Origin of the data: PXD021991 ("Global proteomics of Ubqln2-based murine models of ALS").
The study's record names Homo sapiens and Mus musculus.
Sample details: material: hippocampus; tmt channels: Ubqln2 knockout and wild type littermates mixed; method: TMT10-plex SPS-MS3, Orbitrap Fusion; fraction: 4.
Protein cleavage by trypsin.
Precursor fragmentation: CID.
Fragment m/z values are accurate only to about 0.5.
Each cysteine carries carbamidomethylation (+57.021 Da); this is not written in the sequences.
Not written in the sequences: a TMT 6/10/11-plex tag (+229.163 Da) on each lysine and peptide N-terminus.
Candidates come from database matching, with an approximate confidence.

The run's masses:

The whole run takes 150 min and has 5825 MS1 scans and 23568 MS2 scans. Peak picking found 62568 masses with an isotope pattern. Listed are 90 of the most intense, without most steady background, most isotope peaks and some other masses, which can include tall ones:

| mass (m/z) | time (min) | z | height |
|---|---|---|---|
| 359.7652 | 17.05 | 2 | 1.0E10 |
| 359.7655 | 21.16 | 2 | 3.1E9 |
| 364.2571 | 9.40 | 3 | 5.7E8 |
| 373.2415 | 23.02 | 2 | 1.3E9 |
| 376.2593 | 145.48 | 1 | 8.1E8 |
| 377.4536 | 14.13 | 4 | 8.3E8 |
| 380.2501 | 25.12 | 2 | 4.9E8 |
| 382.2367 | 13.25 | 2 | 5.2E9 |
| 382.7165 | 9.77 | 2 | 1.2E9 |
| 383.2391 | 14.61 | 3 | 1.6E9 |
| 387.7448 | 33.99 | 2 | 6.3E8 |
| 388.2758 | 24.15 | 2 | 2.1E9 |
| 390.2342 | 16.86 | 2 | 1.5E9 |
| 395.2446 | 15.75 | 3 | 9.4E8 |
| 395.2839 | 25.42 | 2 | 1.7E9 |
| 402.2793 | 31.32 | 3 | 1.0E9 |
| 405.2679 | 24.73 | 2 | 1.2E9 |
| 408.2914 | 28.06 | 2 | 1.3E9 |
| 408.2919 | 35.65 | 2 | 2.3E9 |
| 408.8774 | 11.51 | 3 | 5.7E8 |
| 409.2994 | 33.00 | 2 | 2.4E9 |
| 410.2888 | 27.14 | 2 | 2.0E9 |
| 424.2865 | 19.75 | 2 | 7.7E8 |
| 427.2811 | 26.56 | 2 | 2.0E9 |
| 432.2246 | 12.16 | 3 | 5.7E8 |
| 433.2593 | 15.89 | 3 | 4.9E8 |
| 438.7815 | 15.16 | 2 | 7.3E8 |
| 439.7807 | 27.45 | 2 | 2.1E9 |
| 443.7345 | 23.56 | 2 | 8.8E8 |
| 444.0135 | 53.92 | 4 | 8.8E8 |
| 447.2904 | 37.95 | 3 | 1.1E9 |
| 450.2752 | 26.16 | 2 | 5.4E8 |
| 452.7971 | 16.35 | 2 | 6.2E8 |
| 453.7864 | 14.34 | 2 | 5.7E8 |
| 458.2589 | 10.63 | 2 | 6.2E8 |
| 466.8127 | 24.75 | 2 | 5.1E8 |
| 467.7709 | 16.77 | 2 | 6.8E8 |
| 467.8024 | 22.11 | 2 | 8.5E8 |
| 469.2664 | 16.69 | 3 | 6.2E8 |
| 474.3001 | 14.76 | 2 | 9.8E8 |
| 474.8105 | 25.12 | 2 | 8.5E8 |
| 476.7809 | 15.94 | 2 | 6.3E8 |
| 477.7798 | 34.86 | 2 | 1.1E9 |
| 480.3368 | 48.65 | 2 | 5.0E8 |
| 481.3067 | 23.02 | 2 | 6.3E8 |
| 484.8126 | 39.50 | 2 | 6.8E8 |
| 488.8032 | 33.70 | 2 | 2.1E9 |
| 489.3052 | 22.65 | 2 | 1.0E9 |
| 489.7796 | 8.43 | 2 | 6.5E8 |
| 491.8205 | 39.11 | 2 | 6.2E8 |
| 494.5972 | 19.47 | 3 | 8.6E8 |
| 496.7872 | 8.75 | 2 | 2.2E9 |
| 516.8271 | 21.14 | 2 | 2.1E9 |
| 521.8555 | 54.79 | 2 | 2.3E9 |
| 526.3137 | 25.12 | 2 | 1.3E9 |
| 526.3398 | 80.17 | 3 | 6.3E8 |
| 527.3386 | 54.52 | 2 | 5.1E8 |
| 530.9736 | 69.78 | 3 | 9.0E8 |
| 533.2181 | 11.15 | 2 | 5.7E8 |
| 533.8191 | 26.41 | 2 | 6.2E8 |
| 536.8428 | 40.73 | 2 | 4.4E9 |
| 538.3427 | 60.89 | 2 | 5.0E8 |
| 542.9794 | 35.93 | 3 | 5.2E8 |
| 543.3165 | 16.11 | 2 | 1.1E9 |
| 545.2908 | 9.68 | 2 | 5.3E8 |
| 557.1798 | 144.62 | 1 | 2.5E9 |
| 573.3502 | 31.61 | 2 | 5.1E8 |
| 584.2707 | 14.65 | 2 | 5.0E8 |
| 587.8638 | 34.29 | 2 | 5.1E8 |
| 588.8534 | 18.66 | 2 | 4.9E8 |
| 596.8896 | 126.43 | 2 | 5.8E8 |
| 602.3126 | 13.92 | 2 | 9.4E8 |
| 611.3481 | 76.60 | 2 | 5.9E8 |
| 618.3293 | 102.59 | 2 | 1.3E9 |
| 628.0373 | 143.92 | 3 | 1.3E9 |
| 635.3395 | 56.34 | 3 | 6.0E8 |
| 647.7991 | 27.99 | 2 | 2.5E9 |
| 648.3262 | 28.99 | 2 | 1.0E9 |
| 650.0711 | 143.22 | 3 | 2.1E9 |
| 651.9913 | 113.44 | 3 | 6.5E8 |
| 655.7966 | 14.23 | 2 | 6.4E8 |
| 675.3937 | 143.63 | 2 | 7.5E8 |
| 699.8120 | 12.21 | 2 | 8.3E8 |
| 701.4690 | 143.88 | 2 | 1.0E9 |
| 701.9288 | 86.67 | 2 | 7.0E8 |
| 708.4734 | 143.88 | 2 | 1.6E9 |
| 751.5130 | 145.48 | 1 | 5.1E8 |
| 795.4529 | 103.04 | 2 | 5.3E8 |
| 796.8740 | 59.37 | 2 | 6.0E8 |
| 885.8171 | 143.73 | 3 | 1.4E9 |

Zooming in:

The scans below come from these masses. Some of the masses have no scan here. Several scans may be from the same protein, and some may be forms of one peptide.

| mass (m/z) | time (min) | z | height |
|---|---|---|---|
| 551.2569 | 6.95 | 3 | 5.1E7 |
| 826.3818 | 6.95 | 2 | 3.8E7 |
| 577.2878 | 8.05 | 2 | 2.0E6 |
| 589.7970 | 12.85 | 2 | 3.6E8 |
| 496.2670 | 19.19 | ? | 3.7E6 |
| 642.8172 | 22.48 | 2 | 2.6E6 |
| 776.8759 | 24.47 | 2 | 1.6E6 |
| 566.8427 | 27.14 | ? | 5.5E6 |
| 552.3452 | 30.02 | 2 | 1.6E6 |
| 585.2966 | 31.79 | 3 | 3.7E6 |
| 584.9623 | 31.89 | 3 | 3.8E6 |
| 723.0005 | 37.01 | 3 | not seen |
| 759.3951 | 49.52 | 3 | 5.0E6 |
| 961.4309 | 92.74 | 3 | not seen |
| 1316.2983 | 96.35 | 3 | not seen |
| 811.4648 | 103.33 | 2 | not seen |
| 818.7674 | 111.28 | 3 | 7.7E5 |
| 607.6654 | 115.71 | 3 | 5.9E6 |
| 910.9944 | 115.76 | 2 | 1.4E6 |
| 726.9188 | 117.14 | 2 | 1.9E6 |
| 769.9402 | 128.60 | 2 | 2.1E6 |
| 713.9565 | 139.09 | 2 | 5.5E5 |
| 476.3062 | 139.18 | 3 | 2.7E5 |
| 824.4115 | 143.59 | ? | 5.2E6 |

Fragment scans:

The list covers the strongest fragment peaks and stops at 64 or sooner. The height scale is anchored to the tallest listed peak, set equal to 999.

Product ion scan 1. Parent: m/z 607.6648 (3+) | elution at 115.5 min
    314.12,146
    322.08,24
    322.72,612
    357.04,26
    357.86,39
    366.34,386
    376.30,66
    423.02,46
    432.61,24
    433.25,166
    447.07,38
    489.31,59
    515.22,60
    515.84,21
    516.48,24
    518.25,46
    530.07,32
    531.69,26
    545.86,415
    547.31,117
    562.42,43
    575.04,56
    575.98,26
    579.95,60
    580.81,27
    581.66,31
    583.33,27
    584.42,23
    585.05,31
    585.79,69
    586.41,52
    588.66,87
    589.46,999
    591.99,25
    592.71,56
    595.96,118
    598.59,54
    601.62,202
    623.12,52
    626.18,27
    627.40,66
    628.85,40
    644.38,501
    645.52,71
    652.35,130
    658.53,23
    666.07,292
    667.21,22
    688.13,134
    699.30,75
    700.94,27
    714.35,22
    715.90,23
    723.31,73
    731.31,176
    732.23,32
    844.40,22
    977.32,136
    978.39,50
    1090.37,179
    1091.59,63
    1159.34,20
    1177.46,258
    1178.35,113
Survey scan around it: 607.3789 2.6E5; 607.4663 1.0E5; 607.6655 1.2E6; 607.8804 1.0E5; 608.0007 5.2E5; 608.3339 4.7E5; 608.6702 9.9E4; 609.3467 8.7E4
Interpreted peaks:
376.30	y1
433.25	y2
547.31	y3
644.38	y4
322.72	y4^2+
731.31	y5
366.34	y5^2+
844.40	y6
586.41	b3
977.32	b6
489.31	b6^2+
1090.37	b7
545.86	b7^2+
1177.46	b8
589.46	b8^2+
723.31	b11^2+
601.62	precursor-H2O^3+
645.52	y4 M+1
732.23	y5 M+1
978.39	b6 M+1
1178.35	b8 M+1
Candidate: NLEDFEISPNGK
Estimated confidence: 0.99

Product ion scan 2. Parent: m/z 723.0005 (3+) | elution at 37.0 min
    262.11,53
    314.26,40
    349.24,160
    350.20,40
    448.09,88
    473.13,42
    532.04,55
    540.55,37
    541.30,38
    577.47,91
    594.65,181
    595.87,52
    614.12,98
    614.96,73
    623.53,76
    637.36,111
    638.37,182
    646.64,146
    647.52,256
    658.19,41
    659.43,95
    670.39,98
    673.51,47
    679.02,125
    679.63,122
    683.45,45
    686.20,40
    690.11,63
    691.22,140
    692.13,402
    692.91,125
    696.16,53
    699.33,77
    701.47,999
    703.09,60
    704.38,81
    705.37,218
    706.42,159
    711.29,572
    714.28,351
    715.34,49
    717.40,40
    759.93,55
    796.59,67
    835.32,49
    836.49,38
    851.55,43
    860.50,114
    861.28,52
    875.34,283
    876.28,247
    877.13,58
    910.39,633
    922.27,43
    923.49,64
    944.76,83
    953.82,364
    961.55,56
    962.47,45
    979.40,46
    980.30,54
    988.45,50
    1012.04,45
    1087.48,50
Interpreted peaks:
262.11	y2
349.24	y3
448.09	y4
577.47	y5
835.32	y7
979.40	y9
646.64	y12^2+
704.38	y13^2+
673.51	b4
875.34	b6
1087.48	b8
594.65	b9^2+
623.53	b10^2+
860.50	b14^2+
910.39	b15^2+
953.82	b16^2+
944.76	b16-H2O^2+
350.20	y3 M+1
Candidate: LQDSSDPDTGSEEEVSSR
Estimated confidence: 0.99

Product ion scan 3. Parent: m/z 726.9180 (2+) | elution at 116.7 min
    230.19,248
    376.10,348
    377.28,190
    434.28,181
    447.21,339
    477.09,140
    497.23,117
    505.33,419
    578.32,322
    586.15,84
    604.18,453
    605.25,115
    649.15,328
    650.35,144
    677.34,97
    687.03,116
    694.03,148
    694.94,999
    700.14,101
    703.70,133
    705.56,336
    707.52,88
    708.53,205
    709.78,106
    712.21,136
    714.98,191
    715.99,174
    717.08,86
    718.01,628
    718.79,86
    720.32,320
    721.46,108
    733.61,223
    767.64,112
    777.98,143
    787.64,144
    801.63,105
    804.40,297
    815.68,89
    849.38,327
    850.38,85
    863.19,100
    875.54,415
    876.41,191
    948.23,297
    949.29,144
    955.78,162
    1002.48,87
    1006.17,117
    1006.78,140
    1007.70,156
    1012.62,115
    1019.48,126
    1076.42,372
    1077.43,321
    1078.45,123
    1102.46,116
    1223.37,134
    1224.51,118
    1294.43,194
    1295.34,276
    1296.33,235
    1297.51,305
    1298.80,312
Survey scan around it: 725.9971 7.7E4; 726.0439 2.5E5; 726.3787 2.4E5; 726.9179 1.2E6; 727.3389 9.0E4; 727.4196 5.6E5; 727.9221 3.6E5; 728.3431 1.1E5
Interpreted peaks:
376.10	y1
447.21	y2
578.32	y3
649.15	y4
720.32	y5
849.38	y6
948.23	y7
1019.48	y8
1076.42	y9
434.28	b2
505.33	b3
604.18	b4
804.40	b6
875.54	b7
1002.48	y8-NH3
586.15	b4-H2O
477.09	a3
718.01	precursor-H2O^2+
605.25	b4 M+1
650.35	y4 M+1
721.46	y5 M+1
850.38	y6 M+1
876.41	b7 M+1
949.29	y7 M+1
Candidate: FGAVEAAMAK
Estimated confidence: 0.99

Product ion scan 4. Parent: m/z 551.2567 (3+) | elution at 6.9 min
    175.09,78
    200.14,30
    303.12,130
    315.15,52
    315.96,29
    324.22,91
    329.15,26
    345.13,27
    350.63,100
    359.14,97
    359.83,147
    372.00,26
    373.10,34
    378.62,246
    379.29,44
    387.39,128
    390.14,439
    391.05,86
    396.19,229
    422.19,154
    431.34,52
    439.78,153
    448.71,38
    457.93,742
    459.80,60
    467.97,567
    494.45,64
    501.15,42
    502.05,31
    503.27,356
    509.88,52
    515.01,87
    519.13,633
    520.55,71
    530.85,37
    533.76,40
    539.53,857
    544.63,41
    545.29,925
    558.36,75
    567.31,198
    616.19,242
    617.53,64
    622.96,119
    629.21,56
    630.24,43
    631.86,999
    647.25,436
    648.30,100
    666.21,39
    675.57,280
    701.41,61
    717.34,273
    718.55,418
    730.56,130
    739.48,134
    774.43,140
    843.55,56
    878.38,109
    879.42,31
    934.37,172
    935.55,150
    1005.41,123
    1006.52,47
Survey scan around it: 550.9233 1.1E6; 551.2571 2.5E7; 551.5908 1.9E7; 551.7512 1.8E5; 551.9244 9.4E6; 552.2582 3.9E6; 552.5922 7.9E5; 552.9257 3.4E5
Interpreted peaks:
175.09	y1
303.12	y2
390.14	y3
519.13	y4
647.25	y5
324.22	y5^2+
718.55	y6
359.83	y6^2+
878.38	y7
439.78	y7^2+
616.19	b4
717.34	b5
774.43	b6
934.37	b7
1005.41	b8
503.27	b8^2+
567.31	b9^2+
631.86	b10^2+
675.57	b11^2+
739.48	b12^2+
373.10	y3-NH3
501.15	y4-H2O
629.21	y5-H2O
378.62	b6-H2O^2+
558.36	b9-H2O^2+
622.96	b10-H2O^2+
666.21	b11-H2O^2+
730.56	b12-H2O^2+
467.97	b7^2+ or y8^2+
391.05	y3 M+1
648.30	y5 M+1
879.42	y7 M+1
1006.52	b8 M+1
Candidate: GEEATGCAQESQR
Estimated confidence: 0.99

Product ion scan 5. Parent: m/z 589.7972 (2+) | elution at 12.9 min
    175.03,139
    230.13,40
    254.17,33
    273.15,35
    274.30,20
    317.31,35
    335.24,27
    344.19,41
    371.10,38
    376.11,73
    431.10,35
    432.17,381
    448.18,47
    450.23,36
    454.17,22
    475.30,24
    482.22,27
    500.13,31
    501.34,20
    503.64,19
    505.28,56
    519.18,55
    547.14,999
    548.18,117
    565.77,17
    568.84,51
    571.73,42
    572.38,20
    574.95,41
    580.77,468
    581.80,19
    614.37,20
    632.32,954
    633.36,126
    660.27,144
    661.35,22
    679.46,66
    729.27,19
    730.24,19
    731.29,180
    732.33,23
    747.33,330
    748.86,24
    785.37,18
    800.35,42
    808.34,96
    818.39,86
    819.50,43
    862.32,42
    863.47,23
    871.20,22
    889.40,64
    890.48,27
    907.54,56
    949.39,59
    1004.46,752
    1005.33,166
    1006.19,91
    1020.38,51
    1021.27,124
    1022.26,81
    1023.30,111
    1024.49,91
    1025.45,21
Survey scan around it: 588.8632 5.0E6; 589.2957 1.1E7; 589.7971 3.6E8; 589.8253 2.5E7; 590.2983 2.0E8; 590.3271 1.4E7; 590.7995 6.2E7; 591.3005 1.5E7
Interpreted peaks:
175.03	y1
448.18	y4
632.32	y6
747.33	y7
862.32	y8
432.17	b2
547.14	b3
660.27	b4
731.29	b5
818.39	b6
889.40	b7
1004.46	b8
273.15	y2-NH3
344.19	y3-NH3
431.10	y4-NH3
614.37	y6-H2O
729.27	y7-H2O
730.24	y7-NH3
800.35	b6-H2O
580.77	precursor-H2O^2+
548.18	b3 M+1
633.36	y6 M+1
661.35	b4 M+1
732.33	b5 M+1
819.50	b6 M+1
863.47	y8 M+1
890.48	b7 M+1
1005.33	b8 M+1
Candidate: SDDIASADR
Estimated confidence: 0.99

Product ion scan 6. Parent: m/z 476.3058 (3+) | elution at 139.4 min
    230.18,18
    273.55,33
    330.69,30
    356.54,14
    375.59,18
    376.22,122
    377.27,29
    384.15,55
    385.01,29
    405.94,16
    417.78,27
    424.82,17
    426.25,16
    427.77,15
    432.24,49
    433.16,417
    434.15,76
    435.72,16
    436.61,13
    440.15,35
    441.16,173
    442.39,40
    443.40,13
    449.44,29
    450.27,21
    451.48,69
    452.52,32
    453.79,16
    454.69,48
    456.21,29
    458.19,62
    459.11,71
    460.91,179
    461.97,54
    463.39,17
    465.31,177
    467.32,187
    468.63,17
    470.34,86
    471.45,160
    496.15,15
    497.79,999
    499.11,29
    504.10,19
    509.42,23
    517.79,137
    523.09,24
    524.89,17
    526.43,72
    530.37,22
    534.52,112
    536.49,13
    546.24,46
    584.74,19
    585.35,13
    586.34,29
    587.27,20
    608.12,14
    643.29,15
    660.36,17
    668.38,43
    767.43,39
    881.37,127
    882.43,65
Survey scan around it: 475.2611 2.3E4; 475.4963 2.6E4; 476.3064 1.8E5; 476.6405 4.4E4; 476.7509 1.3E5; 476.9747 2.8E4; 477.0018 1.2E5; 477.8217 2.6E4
Interpreted peaks:
376.22	y1
433.16	y2
546.24	y3
273.55	y3^2+
660.36	y4
330.69	y4^2+
456.21	b2
668.38	b4
767.43	b5
384.15	b5^2+
881.37	b6
441.16	b6^2+
497.79	b7^2+
517.79	b8-H2O^2+ or b8-NH3^2+
470.34	precursor-H2O^3+
377.27	y1 M+1
434.15	y2 M+1
882.43	b6 M+1
Candidate: ILPDVNLGK
Estimated confidence: 0.99

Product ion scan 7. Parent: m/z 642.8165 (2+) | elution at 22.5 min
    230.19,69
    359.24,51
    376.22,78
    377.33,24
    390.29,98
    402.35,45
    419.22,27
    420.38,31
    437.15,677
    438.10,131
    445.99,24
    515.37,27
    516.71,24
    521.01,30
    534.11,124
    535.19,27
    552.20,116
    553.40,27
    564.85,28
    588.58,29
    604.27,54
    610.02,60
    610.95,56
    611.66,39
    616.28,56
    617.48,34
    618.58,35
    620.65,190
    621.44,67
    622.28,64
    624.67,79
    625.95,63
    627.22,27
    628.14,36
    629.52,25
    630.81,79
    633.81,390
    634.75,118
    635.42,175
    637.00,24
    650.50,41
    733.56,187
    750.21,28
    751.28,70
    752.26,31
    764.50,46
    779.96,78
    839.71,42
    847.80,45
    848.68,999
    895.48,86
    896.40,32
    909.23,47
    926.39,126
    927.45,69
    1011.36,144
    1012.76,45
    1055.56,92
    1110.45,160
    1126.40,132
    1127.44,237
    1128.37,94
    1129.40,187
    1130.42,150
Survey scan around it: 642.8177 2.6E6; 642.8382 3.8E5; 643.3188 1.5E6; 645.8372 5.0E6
Interpreted peaks:
437.15	y3
552.20	y4
926.39	y8
359.24	b1
604.27	b4
1011.36	b7
1110.45	b8
419.22	y3-H2O
534.11	y4-H2O
633.81	precursor-H2O^2+
438.10	y3 M+1
553.40	y4 M+1
927.45	y8 M+1
Candidate: ESSAEDYVR
Estimated confidence: 0.99

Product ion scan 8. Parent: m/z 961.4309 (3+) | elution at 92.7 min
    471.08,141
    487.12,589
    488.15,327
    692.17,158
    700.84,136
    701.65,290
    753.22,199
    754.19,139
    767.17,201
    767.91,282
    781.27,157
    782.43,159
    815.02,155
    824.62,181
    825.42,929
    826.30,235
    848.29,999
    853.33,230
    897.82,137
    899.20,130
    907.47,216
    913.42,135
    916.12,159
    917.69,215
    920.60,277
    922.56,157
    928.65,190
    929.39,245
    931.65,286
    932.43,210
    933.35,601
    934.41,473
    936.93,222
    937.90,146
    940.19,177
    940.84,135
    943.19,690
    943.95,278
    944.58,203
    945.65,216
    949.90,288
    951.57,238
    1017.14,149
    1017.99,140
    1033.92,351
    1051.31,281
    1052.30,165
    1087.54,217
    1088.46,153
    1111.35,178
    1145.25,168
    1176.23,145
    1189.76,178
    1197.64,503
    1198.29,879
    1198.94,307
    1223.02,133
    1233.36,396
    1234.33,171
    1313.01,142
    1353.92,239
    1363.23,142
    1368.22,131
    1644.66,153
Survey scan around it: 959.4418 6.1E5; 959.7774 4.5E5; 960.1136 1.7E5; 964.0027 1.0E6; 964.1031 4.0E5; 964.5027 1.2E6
Interpreted peaks: no assignments
Candidate: no confident match

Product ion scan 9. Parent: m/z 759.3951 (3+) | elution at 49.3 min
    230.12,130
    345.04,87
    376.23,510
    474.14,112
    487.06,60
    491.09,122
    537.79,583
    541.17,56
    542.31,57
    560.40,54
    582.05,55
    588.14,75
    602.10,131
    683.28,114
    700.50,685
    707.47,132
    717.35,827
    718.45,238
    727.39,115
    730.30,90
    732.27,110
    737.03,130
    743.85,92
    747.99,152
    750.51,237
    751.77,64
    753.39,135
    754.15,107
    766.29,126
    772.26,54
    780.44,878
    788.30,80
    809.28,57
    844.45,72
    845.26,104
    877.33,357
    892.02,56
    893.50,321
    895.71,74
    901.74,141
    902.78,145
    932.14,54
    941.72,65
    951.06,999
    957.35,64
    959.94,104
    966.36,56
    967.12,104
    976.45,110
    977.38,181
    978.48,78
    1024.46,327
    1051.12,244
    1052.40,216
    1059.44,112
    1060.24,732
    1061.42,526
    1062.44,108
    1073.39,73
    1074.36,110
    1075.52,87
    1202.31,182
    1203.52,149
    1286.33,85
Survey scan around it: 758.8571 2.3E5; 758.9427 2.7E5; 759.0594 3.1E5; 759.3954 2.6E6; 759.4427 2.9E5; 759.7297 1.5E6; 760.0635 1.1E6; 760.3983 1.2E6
Interpreted peaks:
376.23	y1
491.09	y2
717.35	y4
1074.36	y5
700.50	y8^2+
845.26	y10^2+
901.74	y11^2+
966.36	y12^2+
345.04	b1
474.14	b2
588.14	b3
877.33	b5
1073.39	b7
1202.31	b8
780.44	b9^2+
893.50	b11^2+
951.06	b12^2+
730.30	b4-H2O
753.39	precursor-H2O^3+
718.45	y4 M+1
1075.52	y5 M+1
Candidate: DENCEPVEKPEDK
Estimated confidence: 0.99

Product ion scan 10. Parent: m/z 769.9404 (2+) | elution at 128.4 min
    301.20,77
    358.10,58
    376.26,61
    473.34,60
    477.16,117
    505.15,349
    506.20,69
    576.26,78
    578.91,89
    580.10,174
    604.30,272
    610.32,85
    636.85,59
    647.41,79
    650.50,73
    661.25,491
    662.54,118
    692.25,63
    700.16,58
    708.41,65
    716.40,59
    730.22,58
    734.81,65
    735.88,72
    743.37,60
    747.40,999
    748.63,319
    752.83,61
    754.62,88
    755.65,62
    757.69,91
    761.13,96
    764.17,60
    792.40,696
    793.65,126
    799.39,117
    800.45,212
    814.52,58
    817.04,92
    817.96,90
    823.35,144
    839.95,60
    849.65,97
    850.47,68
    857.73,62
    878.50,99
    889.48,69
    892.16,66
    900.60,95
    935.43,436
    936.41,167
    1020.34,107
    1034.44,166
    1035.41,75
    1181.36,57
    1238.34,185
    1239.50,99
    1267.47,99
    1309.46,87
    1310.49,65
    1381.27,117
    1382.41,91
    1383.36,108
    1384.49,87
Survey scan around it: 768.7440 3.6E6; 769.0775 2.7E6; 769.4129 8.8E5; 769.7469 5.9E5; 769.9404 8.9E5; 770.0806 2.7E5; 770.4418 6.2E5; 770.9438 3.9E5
Interpreted peaks:
747.40	y7
878.50	y8
935.43	y9
1034.44	y10
301.20	b1
358.10	b2
505.15	b3
604.30	b4
661.25	b5
792.40	b6
889.48	b7
1267.47	b11
477.16	a3
576.26	a4
761.13	precursor-H2O^2+
506.20	b3 M+1
936.41	y9 M+1
1035.41	y10 M+1
Candidate: AGFVGMPPPALPR
Estimated confidence: 0.99

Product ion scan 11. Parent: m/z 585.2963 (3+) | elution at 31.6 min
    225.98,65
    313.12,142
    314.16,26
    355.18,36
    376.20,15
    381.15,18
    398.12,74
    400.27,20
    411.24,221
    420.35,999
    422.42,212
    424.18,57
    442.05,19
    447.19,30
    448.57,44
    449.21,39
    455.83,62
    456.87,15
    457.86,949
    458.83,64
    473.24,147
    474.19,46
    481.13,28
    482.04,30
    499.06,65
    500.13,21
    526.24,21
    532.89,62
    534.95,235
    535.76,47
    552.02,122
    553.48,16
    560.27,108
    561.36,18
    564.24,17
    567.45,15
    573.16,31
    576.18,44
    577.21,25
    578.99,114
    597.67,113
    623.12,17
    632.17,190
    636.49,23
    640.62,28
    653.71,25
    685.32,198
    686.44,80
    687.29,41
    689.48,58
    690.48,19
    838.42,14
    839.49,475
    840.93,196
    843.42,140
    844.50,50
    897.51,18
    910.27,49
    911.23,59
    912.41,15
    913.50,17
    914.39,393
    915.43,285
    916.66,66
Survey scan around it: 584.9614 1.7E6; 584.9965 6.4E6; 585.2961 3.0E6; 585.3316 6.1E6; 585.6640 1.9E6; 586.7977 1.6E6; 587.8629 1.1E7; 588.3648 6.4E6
Interpreted peaks:
447.19	y4
576.18	y5
689.48	y6
843.42	y8
422.42	y8^2+
534.95	y10^2+
455.83	b7^2+
532.89	b9^2+
685.32	b5 or y13^2+
578.99	precursor-H2O^3+
690.48	y6 M+1
844.50	y8 M+1
Candidate: GPDGEPQPGLESQGR isolated at M+1
Estimated confidence: 0.70

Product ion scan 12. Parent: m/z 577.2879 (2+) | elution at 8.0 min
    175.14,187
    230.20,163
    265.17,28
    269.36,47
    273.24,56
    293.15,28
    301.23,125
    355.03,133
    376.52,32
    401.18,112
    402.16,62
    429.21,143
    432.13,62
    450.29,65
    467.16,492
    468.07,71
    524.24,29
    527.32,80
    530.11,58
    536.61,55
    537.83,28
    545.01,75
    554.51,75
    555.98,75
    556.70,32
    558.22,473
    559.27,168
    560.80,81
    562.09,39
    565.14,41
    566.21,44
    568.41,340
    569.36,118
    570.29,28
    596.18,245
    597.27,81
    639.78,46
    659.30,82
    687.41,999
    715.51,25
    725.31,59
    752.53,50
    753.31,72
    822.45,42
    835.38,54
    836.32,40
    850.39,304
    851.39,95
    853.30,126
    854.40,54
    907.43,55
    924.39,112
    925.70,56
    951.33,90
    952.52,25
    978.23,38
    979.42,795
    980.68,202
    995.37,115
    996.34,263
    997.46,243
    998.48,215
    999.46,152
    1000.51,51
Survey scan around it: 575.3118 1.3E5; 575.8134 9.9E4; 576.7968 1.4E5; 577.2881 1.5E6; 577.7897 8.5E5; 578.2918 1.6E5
Interpreted peaks:
175.14	y1
467.16	y3
596.18	y4
725.31	y5
853.30	y6
301.23	b1
429.21	b2
558.22	b3
687.41	b4
850.39	b5
979.42	b6
835.38	y6-H2O
273.24	a1
401.18	a2
659.30	a4
568.41	precursor-H2O^2+
468.07	y3 M+1
559.27	b3 M+1
597.27	y4 M+1
851.39	b5 M+1
854.40	y6 M+1
Candidate: AQEEYER
Estimated confidence: 0.99

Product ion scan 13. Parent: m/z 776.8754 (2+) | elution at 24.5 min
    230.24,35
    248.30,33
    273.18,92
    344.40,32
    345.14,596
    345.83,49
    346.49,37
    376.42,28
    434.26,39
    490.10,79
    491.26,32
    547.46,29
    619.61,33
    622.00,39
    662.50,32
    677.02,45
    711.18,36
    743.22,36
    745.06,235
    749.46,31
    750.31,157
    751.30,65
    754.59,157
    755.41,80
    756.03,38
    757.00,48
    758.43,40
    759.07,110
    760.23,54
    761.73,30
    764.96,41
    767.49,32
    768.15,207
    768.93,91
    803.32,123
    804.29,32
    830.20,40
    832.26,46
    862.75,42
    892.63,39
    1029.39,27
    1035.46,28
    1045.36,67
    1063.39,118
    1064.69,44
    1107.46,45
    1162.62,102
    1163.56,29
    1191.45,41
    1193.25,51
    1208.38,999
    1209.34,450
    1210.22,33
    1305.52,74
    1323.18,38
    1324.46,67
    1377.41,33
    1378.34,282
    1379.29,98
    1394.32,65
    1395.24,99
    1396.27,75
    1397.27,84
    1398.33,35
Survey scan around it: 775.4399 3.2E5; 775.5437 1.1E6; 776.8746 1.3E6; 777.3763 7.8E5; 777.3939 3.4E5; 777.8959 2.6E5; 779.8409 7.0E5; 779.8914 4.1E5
Interpreted peaks:
803.32	y7
1208.38	y10
345.14	b1
750.31	b4
1063.39	b7
1162.62	b8
273.18	y2-NH3
1191.45	y10-NH3
1035.46	a7
751.30	b4 M+1
804.29	y7 M+1
1163.56	b8 M+1
1209.34	y10 M+1
Candidate: N(deam)YNQPSEVTDR
Estimated confidence: 0.95

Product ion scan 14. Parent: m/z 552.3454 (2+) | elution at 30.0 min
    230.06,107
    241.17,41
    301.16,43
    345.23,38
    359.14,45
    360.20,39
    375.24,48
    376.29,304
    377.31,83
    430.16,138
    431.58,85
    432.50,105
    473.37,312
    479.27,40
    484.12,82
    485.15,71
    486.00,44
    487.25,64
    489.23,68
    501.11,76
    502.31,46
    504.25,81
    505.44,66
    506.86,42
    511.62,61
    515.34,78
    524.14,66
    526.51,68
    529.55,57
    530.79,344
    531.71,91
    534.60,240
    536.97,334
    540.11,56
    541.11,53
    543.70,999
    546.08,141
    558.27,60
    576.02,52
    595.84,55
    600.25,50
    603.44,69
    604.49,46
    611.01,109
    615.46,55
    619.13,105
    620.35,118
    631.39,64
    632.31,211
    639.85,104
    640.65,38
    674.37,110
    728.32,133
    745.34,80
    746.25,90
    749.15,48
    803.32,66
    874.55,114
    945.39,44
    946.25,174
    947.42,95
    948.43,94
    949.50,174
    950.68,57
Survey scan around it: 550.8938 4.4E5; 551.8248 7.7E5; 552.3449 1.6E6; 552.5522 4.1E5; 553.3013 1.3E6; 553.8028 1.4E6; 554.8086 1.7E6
Interpreted peaks:
376.29	y1
489.23	y2
603.44	y4
674.37	y5
803.32	y6
301.16	b1
430.16	b2
558.27	b4
728.32	b6
359.14	y1-NH3
473.37	a3
543.70	precursor-H2O^2+
377.31	y1 M+1
Candidate: AEAGGLK
Estimated confidence: 0.95

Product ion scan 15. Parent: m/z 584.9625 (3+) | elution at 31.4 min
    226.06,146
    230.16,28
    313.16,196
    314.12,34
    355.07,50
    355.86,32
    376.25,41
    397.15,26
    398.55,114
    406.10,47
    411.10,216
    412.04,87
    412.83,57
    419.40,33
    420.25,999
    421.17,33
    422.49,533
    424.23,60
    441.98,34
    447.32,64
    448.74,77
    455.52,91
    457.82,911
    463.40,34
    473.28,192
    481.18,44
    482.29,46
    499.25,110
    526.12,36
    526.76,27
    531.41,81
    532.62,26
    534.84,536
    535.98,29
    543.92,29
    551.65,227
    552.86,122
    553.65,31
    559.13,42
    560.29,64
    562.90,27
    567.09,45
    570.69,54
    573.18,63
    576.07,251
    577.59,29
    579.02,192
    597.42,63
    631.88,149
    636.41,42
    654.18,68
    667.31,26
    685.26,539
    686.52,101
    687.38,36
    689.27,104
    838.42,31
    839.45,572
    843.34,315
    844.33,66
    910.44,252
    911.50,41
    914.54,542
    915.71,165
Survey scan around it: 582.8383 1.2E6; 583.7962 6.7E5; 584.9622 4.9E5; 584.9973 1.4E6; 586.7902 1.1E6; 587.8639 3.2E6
Interpreted peaks:
576.07	y5
689.27	y6
843.34	y8
422.49	y8^2+
534.84	y10^2+
499.25	b3
910.44	b7
455.52	b7^2+
559.13	y5-NH3
481.18	b3-H2O
667.31	b5-H2O
685.26	b5 or y13^2+
579.02	precursor-H2O^3+
844.33	y8 M+1
911.50	b7 M+1
Candidate: GPDGEPQPGLESQGR
Estimated confidence: 0.90

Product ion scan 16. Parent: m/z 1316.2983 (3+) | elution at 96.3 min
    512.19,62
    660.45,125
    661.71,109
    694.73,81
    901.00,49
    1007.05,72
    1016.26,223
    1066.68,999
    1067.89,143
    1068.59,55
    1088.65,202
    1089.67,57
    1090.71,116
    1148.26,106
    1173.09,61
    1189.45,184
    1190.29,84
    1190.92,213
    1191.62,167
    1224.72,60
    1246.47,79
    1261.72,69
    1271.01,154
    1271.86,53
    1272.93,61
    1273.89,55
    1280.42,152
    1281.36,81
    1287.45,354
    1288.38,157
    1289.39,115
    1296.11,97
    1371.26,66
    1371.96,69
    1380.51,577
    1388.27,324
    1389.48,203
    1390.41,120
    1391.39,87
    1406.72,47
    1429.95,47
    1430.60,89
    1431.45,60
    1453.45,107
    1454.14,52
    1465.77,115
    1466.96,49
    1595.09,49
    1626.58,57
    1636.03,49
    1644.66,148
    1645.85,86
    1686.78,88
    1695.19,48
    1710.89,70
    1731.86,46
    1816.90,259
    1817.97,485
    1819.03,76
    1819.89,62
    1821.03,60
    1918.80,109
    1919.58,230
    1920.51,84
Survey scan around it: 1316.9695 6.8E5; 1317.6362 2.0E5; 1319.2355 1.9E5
Interpreted peaks:
660.45	y6
1287.45	y13
694.73	y14^2+
1296.11	y27^2+
1430.60	y30^2+
1088.65	b10
1189.45	b11
1816.90	b18
1280.42	b26^2+
1644.66	b34^2+
1089.67	b10 M+1
1190.29	b11 M+1
1288.38	y13 M+1
Candidate: SATPATDGSATPATDGSVTPATDGSITPATDGSVTPATDR
Estimated confidence: 0.90

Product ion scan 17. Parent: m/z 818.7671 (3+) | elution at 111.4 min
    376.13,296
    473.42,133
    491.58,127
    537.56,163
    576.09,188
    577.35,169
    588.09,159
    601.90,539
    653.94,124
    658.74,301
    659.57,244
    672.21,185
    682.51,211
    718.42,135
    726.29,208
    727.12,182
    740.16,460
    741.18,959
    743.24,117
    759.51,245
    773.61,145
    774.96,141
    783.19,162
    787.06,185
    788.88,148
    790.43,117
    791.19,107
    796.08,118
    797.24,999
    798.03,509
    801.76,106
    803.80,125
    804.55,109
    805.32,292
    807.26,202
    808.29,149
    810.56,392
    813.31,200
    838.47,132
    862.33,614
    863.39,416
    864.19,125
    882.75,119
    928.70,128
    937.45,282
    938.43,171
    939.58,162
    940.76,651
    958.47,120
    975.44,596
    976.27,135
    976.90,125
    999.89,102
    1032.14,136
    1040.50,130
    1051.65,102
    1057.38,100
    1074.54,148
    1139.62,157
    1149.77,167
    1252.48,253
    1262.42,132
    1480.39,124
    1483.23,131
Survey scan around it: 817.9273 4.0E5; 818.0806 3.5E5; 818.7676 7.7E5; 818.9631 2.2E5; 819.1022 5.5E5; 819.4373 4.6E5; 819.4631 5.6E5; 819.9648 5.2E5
Interpreted peaks:
376.13	y1
805.32	y5
862.33	y6
975.44	y7
1252.48	y9
759.51	y11^2+
838.47	b5
937.45	b6
1074.54	b7
601.90	b8^2+
658.74	b9^2+
740.16	b10^2+
797.24	b11^2+
958.47	y15^2+ or y7-NH3
863.39	y6 M+1
938.43	b6 M+1
976.27	y7 M+1
Candidate: YFLGQVHQNYIGNDAEK
Estimated confidence: 0.99

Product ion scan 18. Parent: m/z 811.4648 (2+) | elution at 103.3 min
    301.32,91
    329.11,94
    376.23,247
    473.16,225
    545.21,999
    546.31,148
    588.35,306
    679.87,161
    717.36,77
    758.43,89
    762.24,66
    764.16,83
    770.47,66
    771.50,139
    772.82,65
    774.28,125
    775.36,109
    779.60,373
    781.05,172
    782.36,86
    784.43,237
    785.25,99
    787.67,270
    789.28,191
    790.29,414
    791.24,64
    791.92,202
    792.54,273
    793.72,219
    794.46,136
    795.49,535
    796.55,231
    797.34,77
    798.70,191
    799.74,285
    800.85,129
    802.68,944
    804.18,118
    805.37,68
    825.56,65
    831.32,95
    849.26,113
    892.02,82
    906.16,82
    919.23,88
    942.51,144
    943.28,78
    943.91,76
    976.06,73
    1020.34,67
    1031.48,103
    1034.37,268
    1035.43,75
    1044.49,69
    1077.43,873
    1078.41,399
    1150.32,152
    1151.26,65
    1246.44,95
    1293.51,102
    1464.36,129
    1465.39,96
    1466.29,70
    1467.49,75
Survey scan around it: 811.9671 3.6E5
Interpreted peaks:
376.23	y1
588.35	y3
1077.43	y7
1293.51	y9
329.11	b1
545.21	b3
805.37	b5
1034.37	b7
1246.44	b9
802.68	precursor-H2O^2+
546.31	b3 M+1
1035.43	b7 M+1
1078.41	y7 M+1
Candidate: VTDPYNDLVK
Estimated confidence: 0.98

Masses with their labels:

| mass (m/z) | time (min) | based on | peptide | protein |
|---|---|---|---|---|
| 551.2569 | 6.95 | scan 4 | GEEATGCAQESQR | Camkv |
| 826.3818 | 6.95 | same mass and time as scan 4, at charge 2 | GEEATGCAQESQR | Camkv |
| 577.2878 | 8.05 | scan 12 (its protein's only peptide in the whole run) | AQEEYER | Ccdc59 (or a close relative) (rests on one peptide) |
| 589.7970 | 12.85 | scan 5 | SDDIASADR | Camkv |
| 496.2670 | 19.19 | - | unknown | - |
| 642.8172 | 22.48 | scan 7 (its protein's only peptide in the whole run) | ESSAEDYVR | Grin3a (rests on one peptide) |
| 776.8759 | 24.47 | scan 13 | N(deam)YNQPSEVTDR | Camkv |
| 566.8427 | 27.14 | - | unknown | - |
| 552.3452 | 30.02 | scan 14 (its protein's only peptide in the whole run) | AEAGGLK | Htra1 (or a close relative) (rests on one peptide) |
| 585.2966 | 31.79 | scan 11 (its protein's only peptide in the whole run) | GPDGEPQPGLESQGR isolated at M+1 (uncertain) | Cacna1b, if the peptide is right (rests on one peptide) |
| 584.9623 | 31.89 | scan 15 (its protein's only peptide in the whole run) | GPDGEPQPGLESQGR | Cacna1b (rests on one peptide) |
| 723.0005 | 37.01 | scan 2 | LQDSSDPDTGSEEEVSSR | Arhgef2 |
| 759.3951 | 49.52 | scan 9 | DENCEPVEKPEDK | Fam114a2 |
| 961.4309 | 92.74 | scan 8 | unknown | - |
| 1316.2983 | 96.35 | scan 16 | SATPATDGSATPATDGSVTPATDGSITPATDGSVTPATDR | Camkv |
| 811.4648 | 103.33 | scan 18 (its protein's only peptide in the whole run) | VTDPYNDLVK | Cnnm2 (rests on one peptide) |
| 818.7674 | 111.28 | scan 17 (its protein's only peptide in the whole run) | YFLGQVHQNYIGNDAEK | Garnl3 (rests on one peptide) |
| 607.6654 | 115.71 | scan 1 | NLEDFEISPNGK | Nwd2 |
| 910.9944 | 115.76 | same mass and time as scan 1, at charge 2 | NLEDFEISPNGK | Nwd2 |
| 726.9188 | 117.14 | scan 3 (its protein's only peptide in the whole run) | FGAVEAAMAK | Ptges2 (rests on one peptide) |
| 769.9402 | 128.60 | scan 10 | AGFVGMPPPALPR | Arhgef2 |
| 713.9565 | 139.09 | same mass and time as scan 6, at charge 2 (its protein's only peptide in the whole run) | ILPDVNLGK | Snx14 (rests on one peptide) |
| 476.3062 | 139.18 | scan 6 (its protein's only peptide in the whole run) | ILPDVNLGK | Snx14 (rests on one peptide) |
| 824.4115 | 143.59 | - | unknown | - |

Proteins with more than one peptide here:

- Scans 2 and 10: 2 peptides of Rho guanine nucleotide exchange factor 2 (Arhgef2, Q60875). These scans cover residues 627-639 and 936-953 of its 985 residues.
- Scans 4, 5, 13 and 16: 4 peptides of CaM kinase-like vesicle-associated protein (Camkv, Q3UHL1). These scans cover residues 13-23, 387-435 and 496-508 of its 512 residues.